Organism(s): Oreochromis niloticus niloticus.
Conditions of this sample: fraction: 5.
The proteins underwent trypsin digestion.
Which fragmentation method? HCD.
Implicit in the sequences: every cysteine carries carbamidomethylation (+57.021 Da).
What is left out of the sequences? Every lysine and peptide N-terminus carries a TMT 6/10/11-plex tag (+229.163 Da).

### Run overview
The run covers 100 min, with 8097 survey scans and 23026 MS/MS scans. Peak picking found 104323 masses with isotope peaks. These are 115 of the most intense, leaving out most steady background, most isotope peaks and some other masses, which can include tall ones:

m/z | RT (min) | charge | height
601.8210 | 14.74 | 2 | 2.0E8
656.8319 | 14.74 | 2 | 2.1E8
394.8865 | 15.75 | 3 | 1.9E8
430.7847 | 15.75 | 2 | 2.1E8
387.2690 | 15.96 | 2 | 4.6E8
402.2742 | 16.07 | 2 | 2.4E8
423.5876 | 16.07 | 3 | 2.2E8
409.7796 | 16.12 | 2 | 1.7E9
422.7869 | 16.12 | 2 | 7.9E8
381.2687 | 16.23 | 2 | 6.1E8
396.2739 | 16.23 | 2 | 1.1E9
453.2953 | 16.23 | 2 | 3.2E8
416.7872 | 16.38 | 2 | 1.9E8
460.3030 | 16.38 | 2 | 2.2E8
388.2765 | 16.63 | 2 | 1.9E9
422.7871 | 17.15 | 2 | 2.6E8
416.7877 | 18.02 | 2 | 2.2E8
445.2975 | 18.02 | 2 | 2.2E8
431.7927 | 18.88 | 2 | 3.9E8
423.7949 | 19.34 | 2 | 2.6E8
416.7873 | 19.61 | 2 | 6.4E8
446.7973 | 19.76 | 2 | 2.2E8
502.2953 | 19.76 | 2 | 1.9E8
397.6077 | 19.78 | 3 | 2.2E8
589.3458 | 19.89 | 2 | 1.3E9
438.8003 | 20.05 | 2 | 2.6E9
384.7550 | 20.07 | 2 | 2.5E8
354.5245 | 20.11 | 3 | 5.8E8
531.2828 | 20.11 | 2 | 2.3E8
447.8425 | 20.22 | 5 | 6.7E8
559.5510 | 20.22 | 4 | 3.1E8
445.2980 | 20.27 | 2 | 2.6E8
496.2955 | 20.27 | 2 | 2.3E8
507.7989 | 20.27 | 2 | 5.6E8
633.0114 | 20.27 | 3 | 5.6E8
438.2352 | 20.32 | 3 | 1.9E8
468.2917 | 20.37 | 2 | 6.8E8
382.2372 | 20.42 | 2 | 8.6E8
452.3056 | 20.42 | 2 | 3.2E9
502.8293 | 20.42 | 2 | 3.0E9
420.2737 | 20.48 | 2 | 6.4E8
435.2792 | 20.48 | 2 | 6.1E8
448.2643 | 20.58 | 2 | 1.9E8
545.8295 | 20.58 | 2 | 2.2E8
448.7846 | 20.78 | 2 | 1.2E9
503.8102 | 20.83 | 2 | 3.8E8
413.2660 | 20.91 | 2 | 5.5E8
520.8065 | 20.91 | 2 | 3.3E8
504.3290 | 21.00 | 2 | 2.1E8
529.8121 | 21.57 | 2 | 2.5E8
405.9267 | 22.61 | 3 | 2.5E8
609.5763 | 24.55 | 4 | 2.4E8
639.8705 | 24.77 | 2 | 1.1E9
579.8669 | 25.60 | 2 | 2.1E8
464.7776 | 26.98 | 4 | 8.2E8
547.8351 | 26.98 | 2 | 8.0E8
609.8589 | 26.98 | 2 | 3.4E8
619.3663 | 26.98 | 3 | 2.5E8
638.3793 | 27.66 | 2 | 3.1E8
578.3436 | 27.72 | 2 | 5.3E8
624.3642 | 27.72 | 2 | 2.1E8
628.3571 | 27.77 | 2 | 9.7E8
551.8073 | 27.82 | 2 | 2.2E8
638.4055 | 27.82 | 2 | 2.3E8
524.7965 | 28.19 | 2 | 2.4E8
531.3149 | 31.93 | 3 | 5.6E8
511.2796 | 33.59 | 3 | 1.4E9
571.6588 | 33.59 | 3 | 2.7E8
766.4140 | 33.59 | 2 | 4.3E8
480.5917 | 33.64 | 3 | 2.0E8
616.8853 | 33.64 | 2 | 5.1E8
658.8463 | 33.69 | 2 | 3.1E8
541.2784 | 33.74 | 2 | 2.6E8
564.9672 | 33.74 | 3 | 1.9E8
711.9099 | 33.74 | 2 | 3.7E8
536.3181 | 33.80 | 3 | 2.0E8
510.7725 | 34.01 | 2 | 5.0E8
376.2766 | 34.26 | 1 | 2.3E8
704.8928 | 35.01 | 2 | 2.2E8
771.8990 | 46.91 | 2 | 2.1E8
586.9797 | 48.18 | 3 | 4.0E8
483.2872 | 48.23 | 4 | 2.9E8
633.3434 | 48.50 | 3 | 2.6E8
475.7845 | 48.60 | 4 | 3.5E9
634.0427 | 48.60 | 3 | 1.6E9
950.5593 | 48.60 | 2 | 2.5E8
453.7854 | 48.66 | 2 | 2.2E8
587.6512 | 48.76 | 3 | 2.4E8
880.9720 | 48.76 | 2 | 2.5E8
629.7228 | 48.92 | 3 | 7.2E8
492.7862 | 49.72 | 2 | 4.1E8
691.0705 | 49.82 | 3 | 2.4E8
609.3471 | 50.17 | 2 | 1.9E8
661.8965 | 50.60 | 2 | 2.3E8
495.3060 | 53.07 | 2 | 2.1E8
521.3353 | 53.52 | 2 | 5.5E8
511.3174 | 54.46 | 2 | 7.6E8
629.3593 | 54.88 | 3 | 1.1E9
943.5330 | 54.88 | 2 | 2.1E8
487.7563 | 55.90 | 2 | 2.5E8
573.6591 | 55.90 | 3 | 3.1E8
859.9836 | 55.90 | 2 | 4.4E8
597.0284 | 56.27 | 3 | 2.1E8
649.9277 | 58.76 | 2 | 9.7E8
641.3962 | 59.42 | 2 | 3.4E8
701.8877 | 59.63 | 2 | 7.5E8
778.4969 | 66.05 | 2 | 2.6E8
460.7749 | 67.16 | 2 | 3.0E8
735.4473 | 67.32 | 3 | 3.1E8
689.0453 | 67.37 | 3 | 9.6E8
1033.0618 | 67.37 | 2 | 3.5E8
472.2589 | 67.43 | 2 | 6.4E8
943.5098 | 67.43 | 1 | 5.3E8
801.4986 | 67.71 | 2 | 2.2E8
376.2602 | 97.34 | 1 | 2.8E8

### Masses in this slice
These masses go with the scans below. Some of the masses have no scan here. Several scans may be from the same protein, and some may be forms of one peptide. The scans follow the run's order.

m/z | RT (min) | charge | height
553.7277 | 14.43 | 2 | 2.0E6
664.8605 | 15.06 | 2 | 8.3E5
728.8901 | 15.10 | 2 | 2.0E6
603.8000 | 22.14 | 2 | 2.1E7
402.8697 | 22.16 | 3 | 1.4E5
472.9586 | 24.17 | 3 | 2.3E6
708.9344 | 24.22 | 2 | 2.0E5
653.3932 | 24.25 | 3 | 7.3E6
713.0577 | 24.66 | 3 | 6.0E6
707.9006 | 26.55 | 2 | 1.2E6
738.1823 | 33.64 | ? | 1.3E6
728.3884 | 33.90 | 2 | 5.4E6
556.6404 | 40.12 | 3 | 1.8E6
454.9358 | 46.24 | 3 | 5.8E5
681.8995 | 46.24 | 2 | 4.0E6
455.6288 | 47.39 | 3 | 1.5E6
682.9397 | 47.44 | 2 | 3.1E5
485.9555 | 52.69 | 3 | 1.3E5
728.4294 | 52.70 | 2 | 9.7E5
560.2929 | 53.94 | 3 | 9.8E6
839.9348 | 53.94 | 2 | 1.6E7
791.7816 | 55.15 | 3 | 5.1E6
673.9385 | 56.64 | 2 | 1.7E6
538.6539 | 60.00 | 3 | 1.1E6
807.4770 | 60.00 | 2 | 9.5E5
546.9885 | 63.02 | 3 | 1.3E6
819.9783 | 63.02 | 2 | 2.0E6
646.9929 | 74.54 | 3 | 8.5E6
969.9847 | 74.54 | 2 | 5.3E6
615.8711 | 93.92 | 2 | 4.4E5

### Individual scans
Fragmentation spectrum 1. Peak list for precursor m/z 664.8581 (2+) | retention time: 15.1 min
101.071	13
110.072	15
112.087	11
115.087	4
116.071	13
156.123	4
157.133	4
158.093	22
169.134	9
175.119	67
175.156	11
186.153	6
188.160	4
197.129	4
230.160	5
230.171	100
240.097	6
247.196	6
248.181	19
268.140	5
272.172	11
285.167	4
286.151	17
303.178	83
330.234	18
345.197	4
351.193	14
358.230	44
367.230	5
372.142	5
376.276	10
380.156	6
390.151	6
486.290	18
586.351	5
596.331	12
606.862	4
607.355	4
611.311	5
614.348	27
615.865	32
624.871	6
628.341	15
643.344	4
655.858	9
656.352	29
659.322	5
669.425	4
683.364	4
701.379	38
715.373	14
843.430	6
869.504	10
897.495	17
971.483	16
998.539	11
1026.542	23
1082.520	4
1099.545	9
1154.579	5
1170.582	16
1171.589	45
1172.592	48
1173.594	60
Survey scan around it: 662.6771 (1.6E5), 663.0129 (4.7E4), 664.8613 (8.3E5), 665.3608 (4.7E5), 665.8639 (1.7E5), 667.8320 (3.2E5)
Annotation: {"Q immonium": 101.071, "R-NH3 immonium": 112.087, "y1-NH3": 158.093, "int PV-CO": 169.134, "y1": 175.119, "int PV": 197.129, "intact tag": 230.171, "y2-H2O": 285.167, "y2-NH3": 286.151, "y2": 303.178, "a1": 330.234, "b1": 358.230, "b2": 486.290, "a3": 586.351, "b3-H2O": 596.331, "y5-NH3": 611.311, "b3": 614.348, "y5": 628.341, "parent-H2O(2+)": 655.858, "parent-NH3(2+)": 656.352, "b4-H2O": 683.364, "b4": 701.379, "y6": 715.373, "y7": 843.430, "a6": 869.504, "b6": 897.495, "y8": 971.483, "b7": 1026.542}
Suggested sequence: QQQSPVEQR, confident

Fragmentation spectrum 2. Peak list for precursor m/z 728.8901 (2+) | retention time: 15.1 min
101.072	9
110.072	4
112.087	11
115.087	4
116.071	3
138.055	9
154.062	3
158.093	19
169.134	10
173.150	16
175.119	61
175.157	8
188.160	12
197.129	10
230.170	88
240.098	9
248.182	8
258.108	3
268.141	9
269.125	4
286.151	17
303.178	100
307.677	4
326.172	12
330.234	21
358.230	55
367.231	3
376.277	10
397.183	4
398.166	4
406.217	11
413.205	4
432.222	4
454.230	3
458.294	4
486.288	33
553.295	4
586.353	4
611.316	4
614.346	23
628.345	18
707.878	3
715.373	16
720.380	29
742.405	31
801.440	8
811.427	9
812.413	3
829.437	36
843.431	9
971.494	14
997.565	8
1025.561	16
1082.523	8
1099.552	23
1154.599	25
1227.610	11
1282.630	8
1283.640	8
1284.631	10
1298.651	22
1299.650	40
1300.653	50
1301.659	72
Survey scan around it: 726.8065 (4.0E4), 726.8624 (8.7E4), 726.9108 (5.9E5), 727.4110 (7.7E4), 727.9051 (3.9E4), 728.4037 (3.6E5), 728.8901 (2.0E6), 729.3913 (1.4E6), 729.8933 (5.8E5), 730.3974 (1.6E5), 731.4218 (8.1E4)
Against scan 1, this peptide measures about 128.06 Da heavier. Shared peaks include scan 1's b2, b3, y1, y2, y5, y6, y7 and y8. Moved by the same mass: that scan's b4 to 829.437 (b5 here), b6 to 1025.561 (b7 here), b7 to 1154.599 (b8 here).
Annotation: {"Q immonium": 101.072, "R-NH3 immonium": 112.087, "y1-NH3": 158.093, "int PV-CO": 169.134, "y1": 175.119, "int PV": 197.129, "intact tag": 230.170, "int EQ-H2O": 240.098, "int EQ": 258.108, "y2-NH3": 286.151, "y2": 303.178, "int PVE": 326.172, "a1": 330.234, "b1": 358.230, "int SPVE": 413.205, "y3": 432.222, "int PVEQ": 454.230, "a2": 458.294, "b2": 486.288, "a3": 586.353, "y5-NH3": 611.316, "b3": 614.346, "y5": 628.345, "y6": 715.373, "parent-NH3(2+)": 720.380, "b4": 742.405, "a5": 801.440, "b5-H2O": 811.427, "b5-NH3": 812.413, "b5": 829.437, "y7": 843.431, "y8": 971.494, "a7": 997.565, "b7": 1025.561, "y9-NH3": 1082.523, "y9": 1099.552, "b8": 1154.599}
Suggested sequence: QQQQSPVEQR, confident

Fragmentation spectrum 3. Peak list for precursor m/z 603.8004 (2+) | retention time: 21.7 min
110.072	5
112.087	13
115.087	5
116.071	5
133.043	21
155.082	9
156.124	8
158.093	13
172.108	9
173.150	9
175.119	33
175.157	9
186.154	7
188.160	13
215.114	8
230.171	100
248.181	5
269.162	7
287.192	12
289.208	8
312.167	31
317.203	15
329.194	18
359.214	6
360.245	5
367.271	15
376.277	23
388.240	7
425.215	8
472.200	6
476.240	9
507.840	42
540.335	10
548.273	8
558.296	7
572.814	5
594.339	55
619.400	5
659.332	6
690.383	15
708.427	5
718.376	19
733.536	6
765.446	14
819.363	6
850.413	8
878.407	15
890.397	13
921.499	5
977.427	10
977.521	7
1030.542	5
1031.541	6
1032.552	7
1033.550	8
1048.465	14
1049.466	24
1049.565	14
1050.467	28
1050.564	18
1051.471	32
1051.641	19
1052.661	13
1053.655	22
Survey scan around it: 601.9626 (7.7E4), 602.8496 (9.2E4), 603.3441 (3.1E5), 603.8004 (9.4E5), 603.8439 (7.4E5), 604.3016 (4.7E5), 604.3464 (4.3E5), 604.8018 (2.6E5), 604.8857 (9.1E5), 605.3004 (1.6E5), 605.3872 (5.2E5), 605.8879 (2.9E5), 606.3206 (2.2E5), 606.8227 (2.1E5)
Annotation: {"R-NH3 immonium": 112.087, "C(cam) immonium": 133.043, "y1-NH3": 158.093, "y1": 175.119, "y2-NH3": 215.114, "intact tag": 230.171, "a1": 289.208, "y3-NH3": 312.167, "b1": 317.203, "y3": 329.194, "a2": 360.245, "b2": 388.240, "y4-NH3": 472.200, "b3": 548.273, "y6": 659.332, "a5": 690.383, "b5": 718.376, "y7": 819.363, "a6": 850.413, "b6": 878.407, "y8": 890.397}
Suggested sequence: SACGICPGR, confident

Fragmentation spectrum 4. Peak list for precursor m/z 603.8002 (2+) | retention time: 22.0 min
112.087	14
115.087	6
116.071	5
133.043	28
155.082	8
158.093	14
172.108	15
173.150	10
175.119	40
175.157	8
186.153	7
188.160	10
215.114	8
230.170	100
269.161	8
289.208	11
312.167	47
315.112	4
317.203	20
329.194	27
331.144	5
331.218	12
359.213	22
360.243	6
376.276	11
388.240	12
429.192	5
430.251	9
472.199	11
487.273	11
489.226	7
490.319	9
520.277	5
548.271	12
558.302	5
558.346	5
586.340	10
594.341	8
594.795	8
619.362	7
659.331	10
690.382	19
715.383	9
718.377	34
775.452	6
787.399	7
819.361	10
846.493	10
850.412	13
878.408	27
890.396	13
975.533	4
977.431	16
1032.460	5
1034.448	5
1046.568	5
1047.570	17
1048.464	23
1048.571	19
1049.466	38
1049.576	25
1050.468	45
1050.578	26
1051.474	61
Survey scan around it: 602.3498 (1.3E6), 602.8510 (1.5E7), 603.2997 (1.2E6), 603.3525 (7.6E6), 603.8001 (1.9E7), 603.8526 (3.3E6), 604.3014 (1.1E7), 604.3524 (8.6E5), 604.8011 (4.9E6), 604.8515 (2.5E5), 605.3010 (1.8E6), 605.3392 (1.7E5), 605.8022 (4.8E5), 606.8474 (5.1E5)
The same precursor as scan 3 and at about the same time. Shared peaks include that scan's b3, b5, b6, y1, y3, y6, y7 and y8.
Annotation: {"R-NH3 immonium": 112.087, "C(cam) immonium": 133.043, "y1-NH3": 158.093, "y1": 175.119, "y2-NH3": 215.114, "intact tag": 230.170, "a1": 289.208, "y3-NH3": 312.167, "int CPG": 315.112, "b1": 317.203, "y3": 329.194, "int CGI": 331.144, "a2": 360.243, "b2": 388.240, "y4-NH3": 472.199, "y4": 489.226, "a3": 520.277, "b3": 548.271, "parent-H2O(2+)": 594.795, "y6": 659.331, "a5": 690.382, "b5": 718.377, "y7": 819.361, "a6": 850.412, "b6": 878.408, "y8": 890.396}
Suggested sequence: SACGICPGR, confident

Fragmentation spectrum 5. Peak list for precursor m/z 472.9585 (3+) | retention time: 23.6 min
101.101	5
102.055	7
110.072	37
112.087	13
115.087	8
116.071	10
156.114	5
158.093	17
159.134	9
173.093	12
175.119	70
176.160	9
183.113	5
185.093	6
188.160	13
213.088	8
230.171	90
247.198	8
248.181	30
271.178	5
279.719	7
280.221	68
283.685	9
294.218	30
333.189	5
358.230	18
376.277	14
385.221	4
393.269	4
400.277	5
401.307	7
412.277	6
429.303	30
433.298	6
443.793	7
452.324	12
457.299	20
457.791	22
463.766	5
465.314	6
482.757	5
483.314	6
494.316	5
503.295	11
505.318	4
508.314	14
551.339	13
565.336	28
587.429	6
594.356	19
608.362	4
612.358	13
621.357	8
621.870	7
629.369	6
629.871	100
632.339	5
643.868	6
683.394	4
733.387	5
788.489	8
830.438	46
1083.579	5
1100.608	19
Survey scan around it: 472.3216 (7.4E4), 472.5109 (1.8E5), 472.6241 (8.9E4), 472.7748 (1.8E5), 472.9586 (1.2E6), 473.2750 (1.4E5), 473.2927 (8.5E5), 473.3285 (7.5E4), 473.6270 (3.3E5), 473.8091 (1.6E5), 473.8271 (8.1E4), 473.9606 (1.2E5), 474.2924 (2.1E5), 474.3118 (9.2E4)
Annotation: {"E immonium": 102.055, "R-NH3 immonium": 112.087, "y1-NH3": 158.093, "y1": 175.119, "intact tag": 230.171, "y2-NH3": 271.178, "b1(2+)": 294.218, "y3-NH3": 385.221, "b3(2+)": 393.269, "b4(2+)": 457.791, "y4": 503.295, "b5(2+)": 508.314, "b6(2+)": 565.336, "b1": 587.429, "y5": 632.339, "y6": 733.387, "y7": 830.438}
Suggested sequence: KPTETNLR, confident

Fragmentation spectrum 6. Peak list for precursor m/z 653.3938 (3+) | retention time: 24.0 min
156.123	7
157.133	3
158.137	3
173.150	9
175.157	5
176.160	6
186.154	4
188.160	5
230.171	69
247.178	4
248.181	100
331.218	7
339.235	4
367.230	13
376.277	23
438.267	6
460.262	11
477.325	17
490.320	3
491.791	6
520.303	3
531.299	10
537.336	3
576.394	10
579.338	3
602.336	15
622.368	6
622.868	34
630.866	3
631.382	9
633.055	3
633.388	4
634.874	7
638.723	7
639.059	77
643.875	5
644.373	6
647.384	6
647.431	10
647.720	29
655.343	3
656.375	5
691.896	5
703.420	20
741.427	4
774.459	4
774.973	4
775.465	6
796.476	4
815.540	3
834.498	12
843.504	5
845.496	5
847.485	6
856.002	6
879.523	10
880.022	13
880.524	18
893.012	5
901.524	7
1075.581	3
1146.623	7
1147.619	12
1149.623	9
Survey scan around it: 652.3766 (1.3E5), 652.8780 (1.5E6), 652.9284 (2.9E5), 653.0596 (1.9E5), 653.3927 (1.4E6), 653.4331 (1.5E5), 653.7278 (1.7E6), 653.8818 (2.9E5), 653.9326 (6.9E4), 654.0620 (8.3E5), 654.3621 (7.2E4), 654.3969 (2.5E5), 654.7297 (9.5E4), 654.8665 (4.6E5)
Annotation: no ion series assigned
Suggested sequence: no peptide assigned

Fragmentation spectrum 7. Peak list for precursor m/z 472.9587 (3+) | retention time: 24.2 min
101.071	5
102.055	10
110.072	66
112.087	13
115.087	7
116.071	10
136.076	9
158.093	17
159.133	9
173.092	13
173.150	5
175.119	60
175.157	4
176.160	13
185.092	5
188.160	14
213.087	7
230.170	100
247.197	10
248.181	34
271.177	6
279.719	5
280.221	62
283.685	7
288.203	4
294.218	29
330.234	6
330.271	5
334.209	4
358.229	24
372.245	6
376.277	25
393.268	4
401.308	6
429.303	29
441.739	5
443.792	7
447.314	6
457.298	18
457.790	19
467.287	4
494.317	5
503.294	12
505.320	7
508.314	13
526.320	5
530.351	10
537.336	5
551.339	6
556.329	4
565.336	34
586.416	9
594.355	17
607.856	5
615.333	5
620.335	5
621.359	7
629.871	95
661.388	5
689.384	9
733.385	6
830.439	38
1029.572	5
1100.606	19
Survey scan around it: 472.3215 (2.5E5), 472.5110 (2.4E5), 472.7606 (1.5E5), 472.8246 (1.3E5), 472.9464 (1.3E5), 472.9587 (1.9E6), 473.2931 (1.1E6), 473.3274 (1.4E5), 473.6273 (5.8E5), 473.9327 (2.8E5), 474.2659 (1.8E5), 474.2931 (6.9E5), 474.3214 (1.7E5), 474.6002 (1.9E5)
Same precursor as scan 5. Recurring here: that scan's b3(2+), b4(2+), b5(2+), b6(2+), y1, y4, y6 and y7.
Annotation: {"E immonium": 102.055, "R-NH3 immonium": 112.087, "y1-NH3": 158.093, "y1": 175.119, "intact tag": 230.170, "y2-NH3": 271.177, "y2": 288.203, "b1(2+)": 294.218, "b3(2+)": 393.268, "b4(2+)": 457.790, "parent-NH3(3+)": 467.287, "y4": 503.294, "b5(2+)": 508.314, "b6-H2O(2+)": 556.329, "b6(2+)": 565.336, "y6": 733.385, "y7": 830.439}
Suggested sequence: KPTETNLR, confident

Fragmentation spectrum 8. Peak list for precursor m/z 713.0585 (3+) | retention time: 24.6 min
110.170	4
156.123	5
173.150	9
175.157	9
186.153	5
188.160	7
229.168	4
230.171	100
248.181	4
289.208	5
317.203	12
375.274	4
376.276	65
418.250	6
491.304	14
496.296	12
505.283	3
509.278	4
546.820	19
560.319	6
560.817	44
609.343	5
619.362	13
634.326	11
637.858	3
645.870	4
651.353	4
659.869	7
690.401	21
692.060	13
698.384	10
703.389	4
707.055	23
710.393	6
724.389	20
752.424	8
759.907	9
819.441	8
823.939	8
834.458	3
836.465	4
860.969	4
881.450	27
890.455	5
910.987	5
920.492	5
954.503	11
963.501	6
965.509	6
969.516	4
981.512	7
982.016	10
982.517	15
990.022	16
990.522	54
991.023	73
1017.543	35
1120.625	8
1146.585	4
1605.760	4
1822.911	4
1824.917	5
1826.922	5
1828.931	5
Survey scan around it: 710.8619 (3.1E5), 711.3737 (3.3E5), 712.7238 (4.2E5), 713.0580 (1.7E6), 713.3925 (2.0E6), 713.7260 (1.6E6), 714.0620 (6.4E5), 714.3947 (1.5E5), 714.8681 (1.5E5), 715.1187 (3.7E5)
Annotation: {"intact tag": 230.171, "a1": 289.208, "b1": 317.203, "y1": 376.276, "b2": 418.250, "y2": 491.304, "b5(2+)": 496.296, "b3": 505.283, "y7(2+)": 509.278, "b6(2+)": 560.817, "b7(2+)": 609.343, "y3": 619.362, "b4": 634.326, "b8-NH3(2+)": 651.353, "b8(2+)": 659.869, "y4": 690.401, "parent-H2O(3+)": 707.055, "b9(2+)": 724.389, "y9(2+)": 752.424, "b10(2+)": 759.907, "y5": 819.441, "b11(2+)": 823.939, "b12(2+)": 881.450, "y12(2+)": 910.987, "y6": 920.492, "y7": 1017.543, "b6": 1120.625, "y8": 1146.585}
Suggested sequence: STSEKEPTEAQDK, confident

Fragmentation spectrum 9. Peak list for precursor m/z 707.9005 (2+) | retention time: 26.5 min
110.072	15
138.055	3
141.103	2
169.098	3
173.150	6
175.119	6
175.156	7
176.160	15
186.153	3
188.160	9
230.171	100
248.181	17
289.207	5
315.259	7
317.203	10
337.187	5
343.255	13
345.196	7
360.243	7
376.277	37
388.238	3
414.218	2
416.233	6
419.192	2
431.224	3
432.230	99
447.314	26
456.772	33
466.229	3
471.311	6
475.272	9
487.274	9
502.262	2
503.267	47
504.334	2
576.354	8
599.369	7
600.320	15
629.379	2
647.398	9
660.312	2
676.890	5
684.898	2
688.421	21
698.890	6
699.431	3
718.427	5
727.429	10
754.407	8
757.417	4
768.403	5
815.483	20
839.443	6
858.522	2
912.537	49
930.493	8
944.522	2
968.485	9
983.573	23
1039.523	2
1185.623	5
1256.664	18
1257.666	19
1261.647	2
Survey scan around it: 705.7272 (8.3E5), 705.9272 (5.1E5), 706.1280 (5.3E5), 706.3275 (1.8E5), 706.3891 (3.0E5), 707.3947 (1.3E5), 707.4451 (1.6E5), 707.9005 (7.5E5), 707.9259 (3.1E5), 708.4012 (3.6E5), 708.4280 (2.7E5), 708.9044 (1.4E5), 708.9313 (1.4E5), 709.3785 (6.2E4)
Annotation: {"int AP-CO": 141.103, "int AP": 169.098, "intact tag": 230.171, "a1": 289.207, "b1": 317.203, "int APPA": 337.187, "y1": 376.277, "b2-H2O": 414.218, "b2": 432.230, "y2": 447.314, "y7(2+)": 456.772, "int PPAAE": 466.229, "a3": 475.272, "b3": 503.267, "y3": 576.354, "b4": 600.320, "y4-H2O": 629.379, "y4": 647.398, "parent-H2O(2+)": 698.890, "y5": 718.427, "b6": 768.403, "y6": 815.483, "b7": 839.443, "y7": 912.537, "b8": 968.485, "y8": 983.573, "b9": 1039.523}
Suggested sequence: SDAPPAAEAK, confident

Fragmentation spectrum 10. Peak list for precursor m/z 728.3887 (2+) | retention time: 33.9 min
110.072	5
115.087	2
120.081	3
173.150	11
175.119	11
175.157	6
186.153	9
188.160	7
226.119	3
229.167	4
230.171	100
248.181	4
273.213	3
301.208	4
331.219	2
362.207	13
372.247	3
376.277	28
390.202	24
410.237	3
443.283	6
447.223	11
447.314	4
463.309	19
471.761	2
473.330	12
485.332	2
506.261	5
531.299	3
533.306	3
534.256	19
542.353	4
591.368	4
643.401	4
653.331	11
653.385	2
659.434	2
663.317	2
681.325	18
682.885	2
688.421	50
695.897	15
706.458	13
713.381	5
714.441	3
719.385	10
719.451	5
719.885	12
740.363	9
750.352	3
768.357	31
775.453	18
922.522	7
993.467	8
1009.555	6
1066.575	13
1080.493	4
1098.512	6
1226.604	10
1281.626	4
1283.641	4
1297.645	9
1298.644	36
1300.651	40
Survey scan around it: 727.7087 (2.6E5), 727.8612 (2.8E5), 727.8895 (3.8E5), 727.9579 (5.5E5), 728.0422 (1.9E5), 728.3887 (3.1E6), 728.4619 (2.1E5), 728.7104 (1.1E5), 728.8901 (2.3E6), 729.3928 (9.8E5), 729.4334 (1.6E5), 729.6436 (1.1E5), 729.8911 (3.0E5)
Annotation: {"F immonium": 120.081, "int PQ": 226.119, "intact tag": 230.171, "a1": 362.207, "y1": 376.277, "b1": 390.202, "b2": 447.223, "y2": 463.309, "a3": 506.261, "b3": 534.256, "y3": 591.368, "a4": 653.331, "b4-H2O": 663.317, "b4": 681.325, "y4": 688.421, "parent-H2O(2+)": 719.385, "parent-H2O(2+) isotope": 719.885, "a5": 740.363, "b5-H2O": 750.352, "b5": 768.357, "y5": 775.453, "y6": 922.522, "b7": 993.467, "y7": 1009.555, "y8": 1066.575, "b8": 1080.493}
Suggested sequence: CGSFSPQSK, confident

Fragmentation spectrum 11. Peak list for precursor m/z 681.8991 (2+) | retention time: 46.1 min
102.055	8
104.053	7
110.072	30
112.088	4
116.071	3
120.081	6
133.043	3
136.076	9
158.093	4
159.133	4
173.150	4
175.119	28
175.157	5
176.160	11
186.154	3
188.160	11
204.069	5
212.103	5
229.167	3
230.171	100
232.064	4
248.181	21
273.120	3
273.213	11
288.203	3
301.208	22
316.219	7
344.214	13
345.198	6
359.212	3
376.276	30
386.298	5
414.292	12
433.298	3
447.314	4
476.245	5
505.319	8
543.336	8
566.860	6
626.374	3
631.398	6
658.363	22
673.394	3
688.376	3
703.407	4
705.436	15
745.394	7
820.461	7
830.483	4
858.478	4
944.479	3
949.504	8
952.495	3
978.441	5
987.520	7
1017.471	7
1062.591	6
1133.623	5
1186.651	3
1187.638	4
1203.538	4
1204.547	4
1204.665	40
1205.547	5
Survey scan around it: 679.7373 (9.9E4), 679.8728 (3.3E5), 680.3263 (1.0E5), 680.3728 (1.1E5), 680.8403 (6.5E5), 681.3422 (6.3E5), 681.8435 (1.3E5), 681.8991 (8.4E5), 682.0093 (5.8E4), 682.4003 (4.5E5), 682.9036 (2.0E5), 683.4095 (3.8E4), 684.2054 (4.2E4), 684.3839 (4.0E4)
Annotation: {"E immonium": 102.055, "intact tag": 230.171, "a1": 273.213, "b1": 301.208, "y4-H2O(2+)": 344.214, "y1": 376.276, "a2": 386.298, "b2": 414.292, "y2": 505.319, "b3": 543.336, "b4": 658.363, "y4": 705.436, "b5": 745.394, "y5": 820.461, "a6": 830.483, "b6": 858.478, "y6": 949.504, "b7": 987.520, "y7": 1062.591}
Suggested sequence: AIEDSIEK, confident

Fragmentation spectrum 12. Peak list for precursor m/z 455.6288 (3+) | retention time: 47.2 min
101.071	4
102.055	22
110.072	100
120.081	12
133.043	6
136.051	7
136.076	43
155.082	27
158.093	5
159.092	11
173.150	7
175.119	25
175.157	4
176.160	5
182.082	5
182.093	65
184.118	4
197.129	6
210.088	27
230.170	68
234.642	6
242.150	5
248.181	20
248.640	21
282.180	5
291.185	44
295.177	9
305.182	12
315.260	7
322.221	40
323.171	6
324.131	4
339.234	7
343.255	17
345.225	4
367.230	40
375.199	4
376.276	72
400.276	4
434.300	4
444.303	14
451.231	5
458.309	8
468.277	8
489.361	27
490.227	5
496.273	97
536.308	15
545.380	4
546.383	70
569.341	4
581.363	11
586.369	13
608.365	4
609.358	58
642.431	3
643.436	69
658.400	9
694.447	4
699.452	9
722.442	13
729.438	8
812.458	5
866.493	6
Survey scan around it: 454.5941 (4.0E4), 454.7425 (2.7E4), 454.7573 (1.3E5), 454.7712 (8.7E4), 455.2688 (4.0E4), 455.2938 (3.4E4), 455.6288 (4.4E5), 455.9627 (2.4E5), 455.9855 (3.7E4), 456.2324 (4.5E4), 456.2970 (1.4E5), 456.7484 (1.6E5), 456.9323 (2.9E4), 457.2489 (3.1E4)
Annotation: {"E immonium": 102.055, "H immonium": 110.072, "int PG": 155.082, "b1(2+)": 184.118, "intact tag": 230.170, "b2(2+)": 248.640, "b3(2+)": 305.182, "y4(2+)": 322.221, "a1": 339.234, "b1": 367.230, "y1": 376.276, "a2": 468.277, "y2": 489.361, "b2": 496.273, "y3": 546.383, "a3": 581.363, "b3": 609.358, "y4": 643.436, "a4": 694.447, "b4": 722.442}
Suggested sequence: HEILPGLK, confident

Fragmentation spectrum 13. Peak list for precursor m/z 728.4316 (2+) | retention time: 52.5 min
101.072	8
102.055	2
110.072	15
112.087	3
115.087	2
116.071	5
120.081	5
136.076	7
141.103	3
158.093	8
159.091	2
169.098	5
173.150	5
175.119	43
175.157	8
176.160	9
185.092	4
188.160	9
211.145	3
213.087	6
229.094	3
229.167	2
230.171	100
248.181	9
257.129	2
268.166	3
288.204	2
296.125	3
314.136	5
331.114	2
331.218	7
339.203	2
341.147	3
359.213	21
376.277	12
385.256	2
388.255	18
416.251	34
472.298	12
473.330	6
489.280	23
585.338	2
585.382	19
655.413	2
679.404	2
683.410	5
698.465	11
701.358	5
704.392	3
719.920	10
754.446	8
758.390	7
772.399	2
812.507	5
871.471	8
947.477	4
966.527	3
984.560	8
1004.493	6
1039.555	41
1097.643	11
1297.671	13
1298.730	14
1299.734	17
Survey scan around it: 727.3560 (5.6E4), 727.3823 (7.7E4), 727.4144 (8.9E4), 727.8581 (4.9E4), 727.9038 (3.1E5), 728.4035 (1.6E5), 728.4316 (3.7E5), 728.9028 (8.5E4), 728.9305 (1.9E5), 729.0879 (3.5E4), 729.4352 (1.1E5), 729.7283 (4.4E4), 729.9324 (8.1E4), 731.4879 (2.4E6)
Annotation: {"Q immonium": 101.072, "E immonium": 102.055, "R-NH3 immonium": 112.087, "y1-NH3": 158.093, "y1": 175.119, "intact tag": 230.171, "y2": 288.204, "a1": 331.218, "b1": 359.213, "b2": 472.298, "b3": 585.382, "b4": 698.465, "parent-NH3(2+)": 719.920, "y6": 758.390, "b5": 812.507, "y7": 871.471, "y8": 984.560, "y9": 1097.643}
Suggested sequence: ELLLNNNQLR, confident

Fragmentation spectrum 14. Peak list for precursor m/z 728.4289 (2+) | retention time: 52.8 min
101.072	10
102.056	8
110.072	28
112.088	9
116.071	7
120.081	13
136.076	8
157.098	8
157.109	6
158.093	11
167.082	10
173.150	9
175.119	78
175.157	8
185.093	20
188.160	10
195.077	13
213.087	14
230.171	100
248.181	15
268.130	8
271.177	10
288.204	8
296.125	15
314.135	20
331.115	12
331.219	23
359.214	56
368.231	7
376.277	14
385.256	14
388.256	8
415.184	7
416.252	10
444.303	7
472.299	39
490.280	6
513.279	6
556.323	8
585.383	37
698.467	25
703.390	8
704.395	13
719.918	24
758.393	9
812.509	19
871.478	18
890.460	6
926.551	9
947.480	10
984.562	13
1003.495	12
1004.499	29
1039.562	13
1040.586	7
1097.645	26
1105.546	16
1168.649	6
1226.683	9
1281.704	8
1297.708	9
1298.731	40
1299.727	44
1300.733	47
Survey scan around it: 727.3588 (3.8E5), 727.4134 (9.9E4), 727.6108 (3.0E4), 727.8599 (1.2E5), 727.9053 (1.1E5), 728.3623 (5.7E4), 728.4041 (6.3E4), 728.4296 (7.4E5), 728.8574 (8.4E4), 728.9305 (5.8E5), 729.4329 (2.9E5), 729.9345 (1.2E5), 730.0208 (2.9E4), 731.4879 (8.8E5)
Same precursor as scan 13 and at about the same time. Recurring here: scan 13's b4, b5, y1, y2, y6, y7, y8 and y9.
Annotation: {"Q immonium": 101.072, "E immonium": 102.056, "R-NH3 immonium": 112.088, "y1-H2O": 157.109, "y1-NH3": 158.093, "y1": 175.119, "intact tag": 230.171, "y2-NH3": 271.177, "y2": 288.204, "a1": 331.219, "b1": 359.214, "a2": 444.303, "b2": 472.299, "y4-NH3": 513.279, "b3": 585.383, "b4": 698.467, "parent-NH3(2+)": 719.918, "y6": 758.393, "b5": 812.509, "y7": 871.478, "b6": 926.551, "y8": 984.562, "y9": 1097.645, "b8": 1168.649}
Suggested sequence: ELLLNNNQLR, confident

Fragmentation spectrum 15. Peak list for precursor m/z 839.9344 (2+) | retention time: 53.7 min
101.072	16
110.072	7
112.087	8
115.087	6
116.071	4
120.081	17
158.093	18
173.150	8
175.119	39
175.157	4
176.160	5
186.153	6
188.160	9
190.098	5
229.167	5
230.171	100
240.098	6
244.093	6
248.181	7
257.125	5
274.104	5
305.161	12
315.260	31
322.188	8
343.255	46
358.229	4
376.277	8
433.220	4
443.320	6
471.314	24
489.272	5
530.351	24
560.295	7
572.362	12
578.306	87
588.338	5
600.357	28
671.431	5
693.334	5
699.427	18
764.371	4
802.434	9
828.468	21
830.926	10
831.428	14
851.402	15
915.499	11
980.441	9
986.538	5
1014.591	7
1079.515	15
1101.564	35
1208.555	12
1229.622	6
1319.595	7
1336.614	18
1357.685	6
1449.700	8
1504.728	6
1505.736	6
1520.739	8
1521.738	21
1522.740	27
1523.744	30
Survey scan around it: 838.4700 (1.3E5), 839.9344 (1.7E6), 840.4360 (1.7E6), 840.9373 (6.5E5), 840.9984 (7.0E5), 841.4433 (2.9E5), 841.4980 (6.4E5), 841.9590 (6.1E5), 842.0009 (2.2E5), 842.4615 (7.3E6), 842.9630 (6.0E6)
Annotation: {"Q immonium": 101.072, "R-NH3 immonium": 112.087, "F immonium": 120.081, "y1-NH3": 158.093, "y1": 175.119, "intact tag": 230.171, "int DQ": 244.093, "int QQ": 257.125, "int SAD": 274.104, "y2-NH3": 305.161, "a1": 315.260, "y2": 322.188, "b1": 343.255, "y3-NH3": 433.220, "a2": 443.320, "b2": 471.314, "y4-H2O": 560.295, "a3": 572.362, "y4": 578.306, "b3": 600.357, "a4": 671.431, "y5": 693.334, "b4": 699.427, "y6": 764.371, "b5": 828.468, "parent-H2O(2+)": 830.926, "parent-NH3(2+)": 831.428, "y7": 851.402, "b6": 915.499, "y8": 980.441, "b7": 986.538, "y9": 1079.515, "b8": 1101.564, "y10": 1208.555, "b9": 1229.622, "y11-NH3": 1319.595, "y11": 1336.614, "b10": 1357.685}
Suggested sequence: LQEVESADQQFR, confident

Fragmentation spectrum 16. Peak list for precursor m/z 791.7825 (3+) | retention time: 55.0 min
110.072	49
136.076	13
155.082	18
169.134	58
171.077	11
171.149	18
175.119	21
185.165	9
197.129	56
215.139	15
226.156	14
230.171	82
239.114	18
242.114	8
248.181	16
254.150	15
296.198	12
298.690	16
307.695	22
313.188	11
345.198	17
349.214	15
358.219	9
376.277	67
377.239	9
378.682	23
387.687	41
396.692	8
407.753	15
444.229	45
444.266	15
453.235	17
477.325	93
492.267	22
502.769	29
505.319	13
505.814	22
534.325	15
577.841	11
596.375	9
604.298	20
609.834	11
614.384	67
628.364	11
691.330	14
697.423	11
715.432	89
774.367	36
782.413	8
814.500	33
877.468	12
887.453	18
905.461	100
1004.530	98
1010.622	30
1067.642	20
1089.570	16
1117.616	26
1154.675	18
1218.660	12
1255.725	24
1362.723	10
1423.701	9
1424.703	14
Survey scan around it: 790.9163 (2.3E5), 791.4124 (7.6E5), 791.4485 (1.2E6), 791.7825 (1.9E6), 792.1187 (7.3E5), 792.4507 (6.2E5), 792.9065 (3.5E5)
Annotation: no ion series assigned
Suggested sequence: no reliable match

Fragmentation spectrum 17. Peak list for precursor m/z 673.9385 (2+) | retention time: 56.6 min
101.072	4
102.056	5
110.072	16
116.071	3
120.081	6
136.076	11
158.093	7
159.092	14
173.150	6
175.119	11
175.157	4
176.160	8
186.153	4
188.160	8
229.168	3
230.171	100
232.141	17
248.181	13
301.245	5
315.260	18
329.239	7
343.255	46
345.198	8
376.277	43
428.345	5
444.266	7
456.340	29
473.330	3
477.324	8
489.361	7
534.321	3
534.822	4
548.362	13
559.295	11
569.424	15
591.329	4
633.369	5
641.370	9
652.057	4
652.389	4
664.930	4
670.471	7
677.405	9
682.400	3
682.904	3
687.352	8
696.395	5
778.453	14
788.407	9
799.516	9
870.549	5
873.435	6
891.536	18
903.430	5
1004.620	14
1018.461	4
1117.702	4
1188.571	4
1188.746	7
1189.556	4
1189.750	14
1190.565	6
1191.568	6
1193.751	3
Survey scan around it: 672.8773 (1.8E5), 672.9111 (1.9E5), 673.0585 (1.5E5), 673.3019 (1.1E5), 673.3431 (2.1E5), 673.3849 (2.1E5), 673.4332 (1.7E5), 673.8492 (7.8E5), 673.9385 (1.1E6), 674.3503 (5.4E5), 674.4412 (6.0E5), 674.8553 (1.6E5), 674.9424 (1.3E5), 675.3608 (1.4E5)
Annotation: {"E immonium": 102.056, "intact tag": 230.171, "a1": 315.260, "b1": 343.255, "y1": 376.277, "a2": 428.345, "b2": 456.340, "y2": 477.324, "y3": 548.362, "b3": 569.424, "parent-H2O(2+)": 664.930, "b4": 670.471, "y4": 677.405, "y5": 778.453, "b5": 799.516, "b6": 870.549, "y6": 891.536, "y7": 1004.620}
Suggested sequence: LILTEATK, confident
Likely co-fragmented peptide: VDDQWLEGR [z=2] - y1 175.119, y2 232.141, b2 444.266, b3 559.295, b4 687.352, y6 788.407, b5 873.435, y7 903.430, y8 1018.461

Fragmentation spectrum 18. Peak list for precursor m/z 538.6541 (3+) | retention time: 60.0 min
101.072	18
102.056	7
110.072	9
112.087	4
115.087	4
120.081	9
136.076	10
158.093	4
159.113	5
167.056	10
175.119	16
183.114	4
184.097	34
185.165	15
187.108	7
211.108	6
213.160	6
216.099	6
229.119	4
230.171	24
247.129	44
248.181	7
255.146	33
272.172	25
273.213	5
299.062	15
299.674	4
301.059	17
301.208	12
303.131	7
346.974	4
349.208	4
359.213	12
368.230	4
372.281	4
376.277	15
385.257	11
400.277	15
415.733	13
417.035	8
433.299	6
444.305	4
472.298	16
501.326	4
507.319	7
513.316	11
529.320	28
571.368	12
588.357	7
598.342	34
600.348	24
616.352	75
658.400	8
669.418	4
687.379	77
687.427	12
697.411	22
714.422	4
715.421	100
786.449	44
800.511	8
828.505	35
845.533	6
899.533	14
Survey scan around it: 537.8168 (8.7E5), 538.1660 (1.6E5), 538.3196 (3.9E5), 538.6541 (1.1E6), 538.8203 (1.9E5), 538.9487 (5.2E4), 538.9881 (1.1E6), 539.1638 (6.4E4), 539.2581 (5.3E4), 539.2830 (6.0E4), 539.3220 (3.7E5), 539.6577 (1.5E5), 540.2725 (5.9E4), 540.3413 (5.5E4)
Annotation: {"Q immonium": 101.072, "E immonium": 102.056, "R-NH3 immonium": 112.087, "y1-NH3": 158.093, "int SV-CO": 159.113, "y1": 175.119, "int VL-CO": 185.165, "int SV": 187.108, "int VE-H2O": 211.108, "int VL": 213.160, "int SQ": 216.099, "int VE": 229.119, "intact tag": 230.171, "y2-NH3": 255.146, "y2": 272.172, "a1": 273.213, "b1": 301.208, "int SSQ": 303.131, "y3-NH3": 368.230, "a2": 372.281, "y3": 385.257, "b2": 400.277, "a3": 501.326, "y4": 513.316, "b3": 529.320, "a4": 588.357, "b4-H2O": 598.342, "y5": 600.348, "b4": 616.352, "y6": 687.379, "a5": 687.427, "b5-H2O": 697.411, "b5": 715.421, "y7": 786.449, "a6": 800.511, "b6": 828.505, "y8": 899.533}
Suggested sequence: AVESVLVSSQLPR, confident

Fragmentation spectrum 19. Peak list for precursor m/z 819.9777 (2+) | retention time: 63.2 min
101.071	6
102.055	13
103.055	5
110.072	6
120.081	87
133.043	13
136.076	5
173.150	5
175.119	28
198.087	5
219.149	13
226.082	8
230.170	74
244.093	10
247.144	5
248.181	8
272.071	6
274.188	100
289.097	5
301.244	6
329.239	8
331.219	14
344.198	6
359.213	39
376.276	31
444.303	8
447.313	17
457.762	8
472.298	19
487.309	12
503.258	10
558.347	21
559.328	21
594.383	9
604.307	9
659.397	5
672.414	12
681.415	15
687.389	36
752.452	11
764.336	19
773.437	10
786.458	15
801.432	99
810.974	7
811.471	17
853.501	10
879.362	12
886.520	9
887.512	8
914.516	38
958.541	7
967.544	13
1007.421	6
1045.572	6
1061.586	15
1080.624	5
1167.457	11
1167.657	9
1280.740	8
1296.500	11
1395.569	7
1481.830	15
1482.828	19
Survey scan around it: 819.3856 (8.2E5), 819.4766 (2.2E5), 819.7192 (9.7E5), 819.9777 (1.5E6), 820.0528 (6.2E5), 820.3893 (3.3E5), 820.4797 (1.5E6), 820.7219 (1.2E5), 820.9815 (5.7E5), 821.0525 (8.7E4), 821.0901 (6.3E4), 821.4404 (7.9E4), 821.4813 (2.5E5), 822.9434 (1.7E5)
Annotation: {"E immonium": 102.055, "F immonium": 120.081, "intact tag": 230.170, "a1": 331.219, "b1": 359.213, "y1": 376.276, "a2": 444.303, "y2": 447.313, "b2": 472.298, "b3": 559.328, "y3": 594.383, "b4": 672.414, "y4": 681.415, "y5": 752.452, "b5": 786.458, "parent-H2O(2+)": 810.974, "parent-NH3(2+)": 811.471, "y6": 853.501, "b6": 887.512, "b7": 958.541, "y7": 967.544, "b8": 1045.572, "y8": 1080.624, "y9": 1167.657, "y10": 1280.740}
Suggested sequence: ELSLNTASFAK, confident
Likely co-fragmented peptide: VGTAENIFVECQDCTGGDVR [z=3] - y1 175.119, y2 274.188, b3 487.309, y5 503.258, b4 558.347, y6 604.307, b5 687.389, y7 764.336, b6 801.432, y8 879.362, b7 914.516, y9 1007.421, b8 1061.586, y10 1167.457, y11 1296.500, y12 1395.569

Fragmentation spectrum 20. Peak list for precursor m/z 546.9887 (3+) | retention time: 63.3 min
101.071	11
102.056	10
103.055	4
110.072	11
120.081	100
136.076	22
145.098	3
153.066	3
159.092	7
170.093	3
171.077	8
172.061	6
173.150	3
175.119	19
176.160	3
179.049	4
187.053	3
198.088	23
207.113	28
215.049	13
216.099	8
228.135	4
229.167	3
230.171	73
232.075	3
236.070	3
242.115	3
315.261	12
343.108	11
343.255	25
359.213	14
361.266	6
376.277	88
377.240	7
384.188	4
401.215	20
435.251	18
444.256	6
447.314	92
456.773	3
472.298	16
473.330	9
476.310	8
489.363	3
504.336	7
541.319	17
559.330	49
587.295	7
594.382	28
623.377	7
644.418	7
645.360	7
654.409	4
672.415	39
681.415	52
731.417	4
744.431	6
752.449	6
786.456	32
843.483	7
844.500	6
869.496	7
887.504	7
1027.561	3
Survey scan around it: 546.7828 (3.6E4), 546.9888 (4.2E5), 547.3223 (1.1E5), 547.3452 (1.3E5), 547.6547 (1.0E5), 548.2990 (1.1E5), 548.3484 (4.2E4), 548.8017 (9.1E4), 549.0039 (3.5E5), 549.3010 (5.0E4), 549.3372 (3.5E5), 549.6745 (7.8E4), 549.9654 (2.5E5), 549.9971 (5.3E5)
The same neutral mass as scan 19, in a different charge state and at about the same time. Recurring here: scan 19's b4, b5, b6, y1, y2, y3, y4 and y5.
Annotation: {"E immonium": 102.056, "F immonium": 120.081, "int NT-H2O": 198.088, "int NT": 216.099, "int LN": 228.135, "intact tag": 230.171, "b1": 359.213, "y1": 376.277, "y2": 447.314, "b2": 472.298, "b3": 559.330, "y3": 594.382, "a4": 644.418, "b4-H2O": 654.409, "b4": 672.415, "y4": 681.415, "y5": 752.449, "b5": 786.456, "b6-H2O": 869.496, "b6": 887.504, "b8-H2O": 1027.561}
Suggested sequence: ELSLNTASFAK, confident

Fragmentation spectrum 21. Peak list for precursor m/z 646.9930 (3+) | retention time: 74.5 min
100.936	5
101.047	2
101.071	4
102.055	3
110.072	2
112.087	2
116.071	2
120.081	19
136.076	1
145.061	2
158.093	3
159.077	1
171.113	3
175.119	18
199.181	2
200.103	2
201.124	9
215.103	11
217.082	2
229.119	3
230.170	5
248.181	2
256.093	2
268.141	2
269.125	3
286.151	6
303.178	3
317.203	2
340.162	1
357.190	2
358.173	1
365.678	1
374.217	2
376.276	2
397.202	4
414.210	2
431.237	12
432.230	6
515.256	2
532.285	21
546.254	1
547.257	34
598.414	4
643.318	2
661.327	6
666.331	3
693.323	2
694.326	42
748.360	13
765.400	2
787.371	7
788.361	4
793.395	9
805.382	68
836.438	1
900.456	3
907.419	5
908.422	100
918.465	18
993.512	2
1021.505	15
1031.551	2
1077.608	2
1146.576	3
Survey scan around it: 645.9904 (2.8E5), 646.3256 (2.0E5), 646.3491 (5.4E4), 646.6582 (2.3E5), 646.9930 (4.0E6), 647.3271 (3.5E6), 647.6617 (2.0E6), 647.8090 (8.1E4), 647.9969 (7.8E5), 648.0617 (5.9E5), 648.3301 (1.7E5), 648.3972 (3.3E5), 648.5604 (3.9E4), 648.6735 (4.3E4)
Annotation: {"Q immonium": 101.071, "E immonium": 102.055, "R-NH3 immonium": 112.087, "F immonium": 120.081, "int GS": 145.061, "y1-NH3": 158.093, "int TG": 159.077, "int LG": 171.113, "y1": 175.119, "int AQ": 200.103, "int DI-CO": 201.124, "int VD": 215.103, "int SE": 217.082, "int DI": 229.119, "intact tag": 230.170, "y2-NH3": 286.151, "y2": 303.178, "b1": 317.203, "y3-NH3": 357.190, "int TGAQ": 358.173, "y7-H2O(2+)": 365.678, "y3": 374.217, "y4-NH3": 414.210, "y4": 431.237, "b2": 432.230, "y5-NH3": 515.256, "y5": 532.285, "b3": 547.257, "y6-H2O": 643.318, "y6": 661.327, "a4": 666.331, "b4": 694.326, "y7": 748.360, "a5": 765.400, "y8-H2O": 787.371, "y8-NH3": 788.361, "b5": 793.395, "y8": 805.382, "y9-H2O": 900.456, "b6": 908.422, "y9": 918.465, "a7": 993.512, "b7": 1021.505, "y10": 1031.551, "y11": 1146.576}
Suggested sequence: SDDFVDILGSETGAQR, confident

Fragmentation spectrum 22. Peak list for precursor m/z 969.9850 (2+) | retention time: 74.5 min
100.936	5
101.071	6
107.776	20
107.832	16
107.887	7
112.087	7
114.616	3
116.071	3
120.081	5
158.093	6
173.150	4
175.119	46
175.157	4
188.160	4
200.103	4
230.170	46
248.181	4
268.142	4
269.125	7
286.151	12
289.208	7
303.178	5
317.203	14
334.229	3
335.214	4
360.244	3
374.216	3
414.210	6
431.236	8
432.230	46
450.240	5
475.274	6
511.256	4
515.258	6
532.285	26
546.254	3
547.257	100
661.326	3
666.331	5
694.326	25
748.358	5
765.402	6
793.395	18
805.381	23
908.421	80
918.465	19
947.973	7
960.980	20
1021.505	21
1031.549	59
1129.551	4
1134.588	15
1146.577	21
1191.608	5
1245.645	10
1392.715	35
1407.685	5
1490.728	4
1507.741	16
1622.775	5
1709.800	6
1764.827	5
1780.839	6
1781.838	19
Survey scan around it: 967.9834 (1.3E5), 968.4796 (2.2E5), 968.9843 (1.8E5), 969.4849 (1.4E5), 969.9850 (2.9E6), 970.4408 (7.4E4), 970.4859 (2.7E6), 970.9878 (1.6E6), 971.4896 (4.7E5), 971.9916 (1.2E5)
The same neutral mass as scan 21, in a different charge state and at about the same time. The peaks in common include that scan's y4, y5, y6, y7, y8, y9, y10 and y11.
Annotation: {"Q immonium": 101.071, "R-NH3 immonium": 112.087, "F immonium": 120.081, "y1-NH3": 158.093, "y1": 175.119, "int AQ": 200.103, "intact tag": 230.170, "y2-NH3": 286.151, "a1": 289.208, "y2": 303.178, "b1": 317.203, "y3": 374.216, "y4-NH3": 414.210, "y4": 431.236, "b2": 432.230, "y5-NH3": 515.258, "y5": 532.285, "b3": 547.257, "y6": 661.326, "a4": 666.331, "b4": 694.326, "y7": 748.358, "a5": 765.402, "b5": 793.395, "y8": 805.381, "b6": 908.421, "y9": 918.465, "parent-H2O(2+)": 960.980, "b7": 1021.505, "y10": 1031.549, "y11-NH3": 1129.551, "b8": 1134.588, "y11": 1146.577, "b9": 1191.608, "y12": 1245.645, "y13": 1392.715, "b11": 1407.685, "b12-H2O": 1490.728, "y14": 1507.741, "y15": 1622.775}
Suggested sequence: SDDFVDILGSETGAQR, confident

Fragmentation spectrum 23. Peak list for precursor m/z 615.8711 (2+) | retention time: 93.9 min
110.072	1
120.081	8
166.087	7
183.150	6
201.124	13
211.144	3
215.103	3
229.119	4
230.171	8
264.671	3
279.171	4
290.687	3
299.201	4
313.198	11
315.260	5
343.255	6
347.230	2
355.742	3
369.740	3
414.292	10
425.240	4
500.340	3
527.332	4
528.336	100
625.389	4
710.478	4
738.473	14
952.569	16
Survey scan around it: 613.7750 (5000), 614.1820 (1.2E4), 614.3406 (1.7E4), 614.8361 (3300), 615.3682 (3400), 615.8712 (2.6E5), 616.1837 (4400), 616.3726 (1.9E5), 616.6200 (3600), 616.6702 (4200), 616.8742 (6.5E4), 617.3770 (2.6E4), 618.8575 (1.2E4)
Annotation: {"F immonium": 120.081, "y1": 166.087, "int PL-CO": 183.150, "int DL-CO": 201.124, "int PL": 211.144, "int VD": 215.103, "int DL": 229.119, "intact tag": 230.171, "y2": 279.171, "a1": 315.260, "b1": 343.255, "b2": 414.292, "int PLVD": 425.240, "a3": 500.340, "b3": 528.336, "b4": 625.389, "a5": 710.478, "b5": 738.473, "b7": 952.569}
Suggested sequence: IANPLVDLF, confident

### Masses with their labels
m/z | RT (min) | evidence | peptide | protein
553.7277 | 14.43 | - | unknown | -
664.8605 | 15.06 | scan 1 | QQQSPVEQR | MTM1
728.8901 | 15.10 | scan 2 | QQQQSPVEQR | MTM1
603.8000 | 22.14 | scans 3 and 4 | SACGICPGR | RPL34
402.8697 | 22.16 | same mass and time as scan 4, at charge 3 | SACGICPGR | RPL34
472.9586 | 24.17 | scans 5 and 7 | KPTETNLR | GLUL
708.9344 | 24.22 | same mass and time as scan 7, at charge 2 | KPTETNLR | GLUL
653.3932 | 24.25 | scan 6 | unknown | -
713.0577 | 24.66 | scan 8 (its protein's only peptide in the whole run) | STSEKEPTEAQDK | C11orf58 (rests on one peptide)
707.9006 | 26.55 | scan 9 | SDAPPAAEAK | SNX1
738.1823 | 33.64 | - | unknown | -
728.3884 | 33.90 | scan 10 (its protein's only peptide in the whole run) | CGSFSPQSK | vtnb (rests on one peptide)
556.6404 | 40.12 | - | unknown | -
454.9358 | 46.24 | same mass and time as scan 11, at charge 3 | AIEDSIEK | GLUL
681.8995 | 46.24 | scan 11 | AIEDSIEK | GLUL
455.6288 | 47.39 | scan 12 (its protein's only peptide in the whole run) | HEILPGLK | gpx3 (rests on one peptide)
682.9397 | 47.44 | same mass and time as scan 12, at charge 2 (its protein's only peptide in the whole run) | HEILPGLK | gpx3 (rests on one peptide)
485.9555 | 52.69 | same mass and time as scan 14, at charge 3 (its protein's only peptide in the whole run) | ELLLNNNQLR | CNOT6 (rests on one peptide)
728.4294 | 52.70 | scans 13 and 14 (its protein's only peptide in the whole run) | ELLLNNNQLR | CNOT6 (rests on one peptide)
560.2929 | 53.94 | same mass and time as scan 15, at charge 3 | LQEVESADQQFR | SNX1
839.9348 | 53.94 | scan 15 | LQEVESADQQFR | SNX1
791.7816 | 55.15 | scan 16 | unknown | -
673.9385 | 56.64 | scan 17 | LILTEATK | DNAJC11
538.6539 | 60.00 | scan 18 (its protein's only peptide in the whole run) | AVESVLVSSQLPR | AP3M2 (rests on one peptide)
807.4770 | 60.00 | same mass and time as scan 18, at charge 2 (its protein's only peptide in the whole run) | AVESVLVSSQLPR | AP3M2 (rests on one peptide)
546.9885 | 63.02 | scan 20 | ELSLNTASFAK | SNX1
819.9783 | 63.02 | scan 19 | ELSLNTASFAK | SNX1
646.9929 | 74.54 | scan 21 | SDDFVDILGSETGAQR | SNX1
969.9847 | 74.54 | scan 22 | SDDFVDILGSETGAQR | SNX1
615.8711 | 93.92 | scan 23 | IANPLVDLF | SNX1

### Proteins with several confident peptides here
- Scans 1 and 2: 2 peptides of Myotubularin (MTM1, A0A669CU28). These scans cover residues 542-551 of its 607 residues.
- Scans 5, 7 and 11: 2 peptides of Glutamine synthetase (GLUL, A0A669DTR8). These scans cover residues 236-243 and 398-405 of its 500 residues.
- Scans 9, 15, 19, 20, 21, 22 and 23: 5 peptides of Sorting nexin-1 (SNX1, I3K4V5). These scans cover residues 107-122, 176-194, 540-551 and 566-576 of its 749 residues.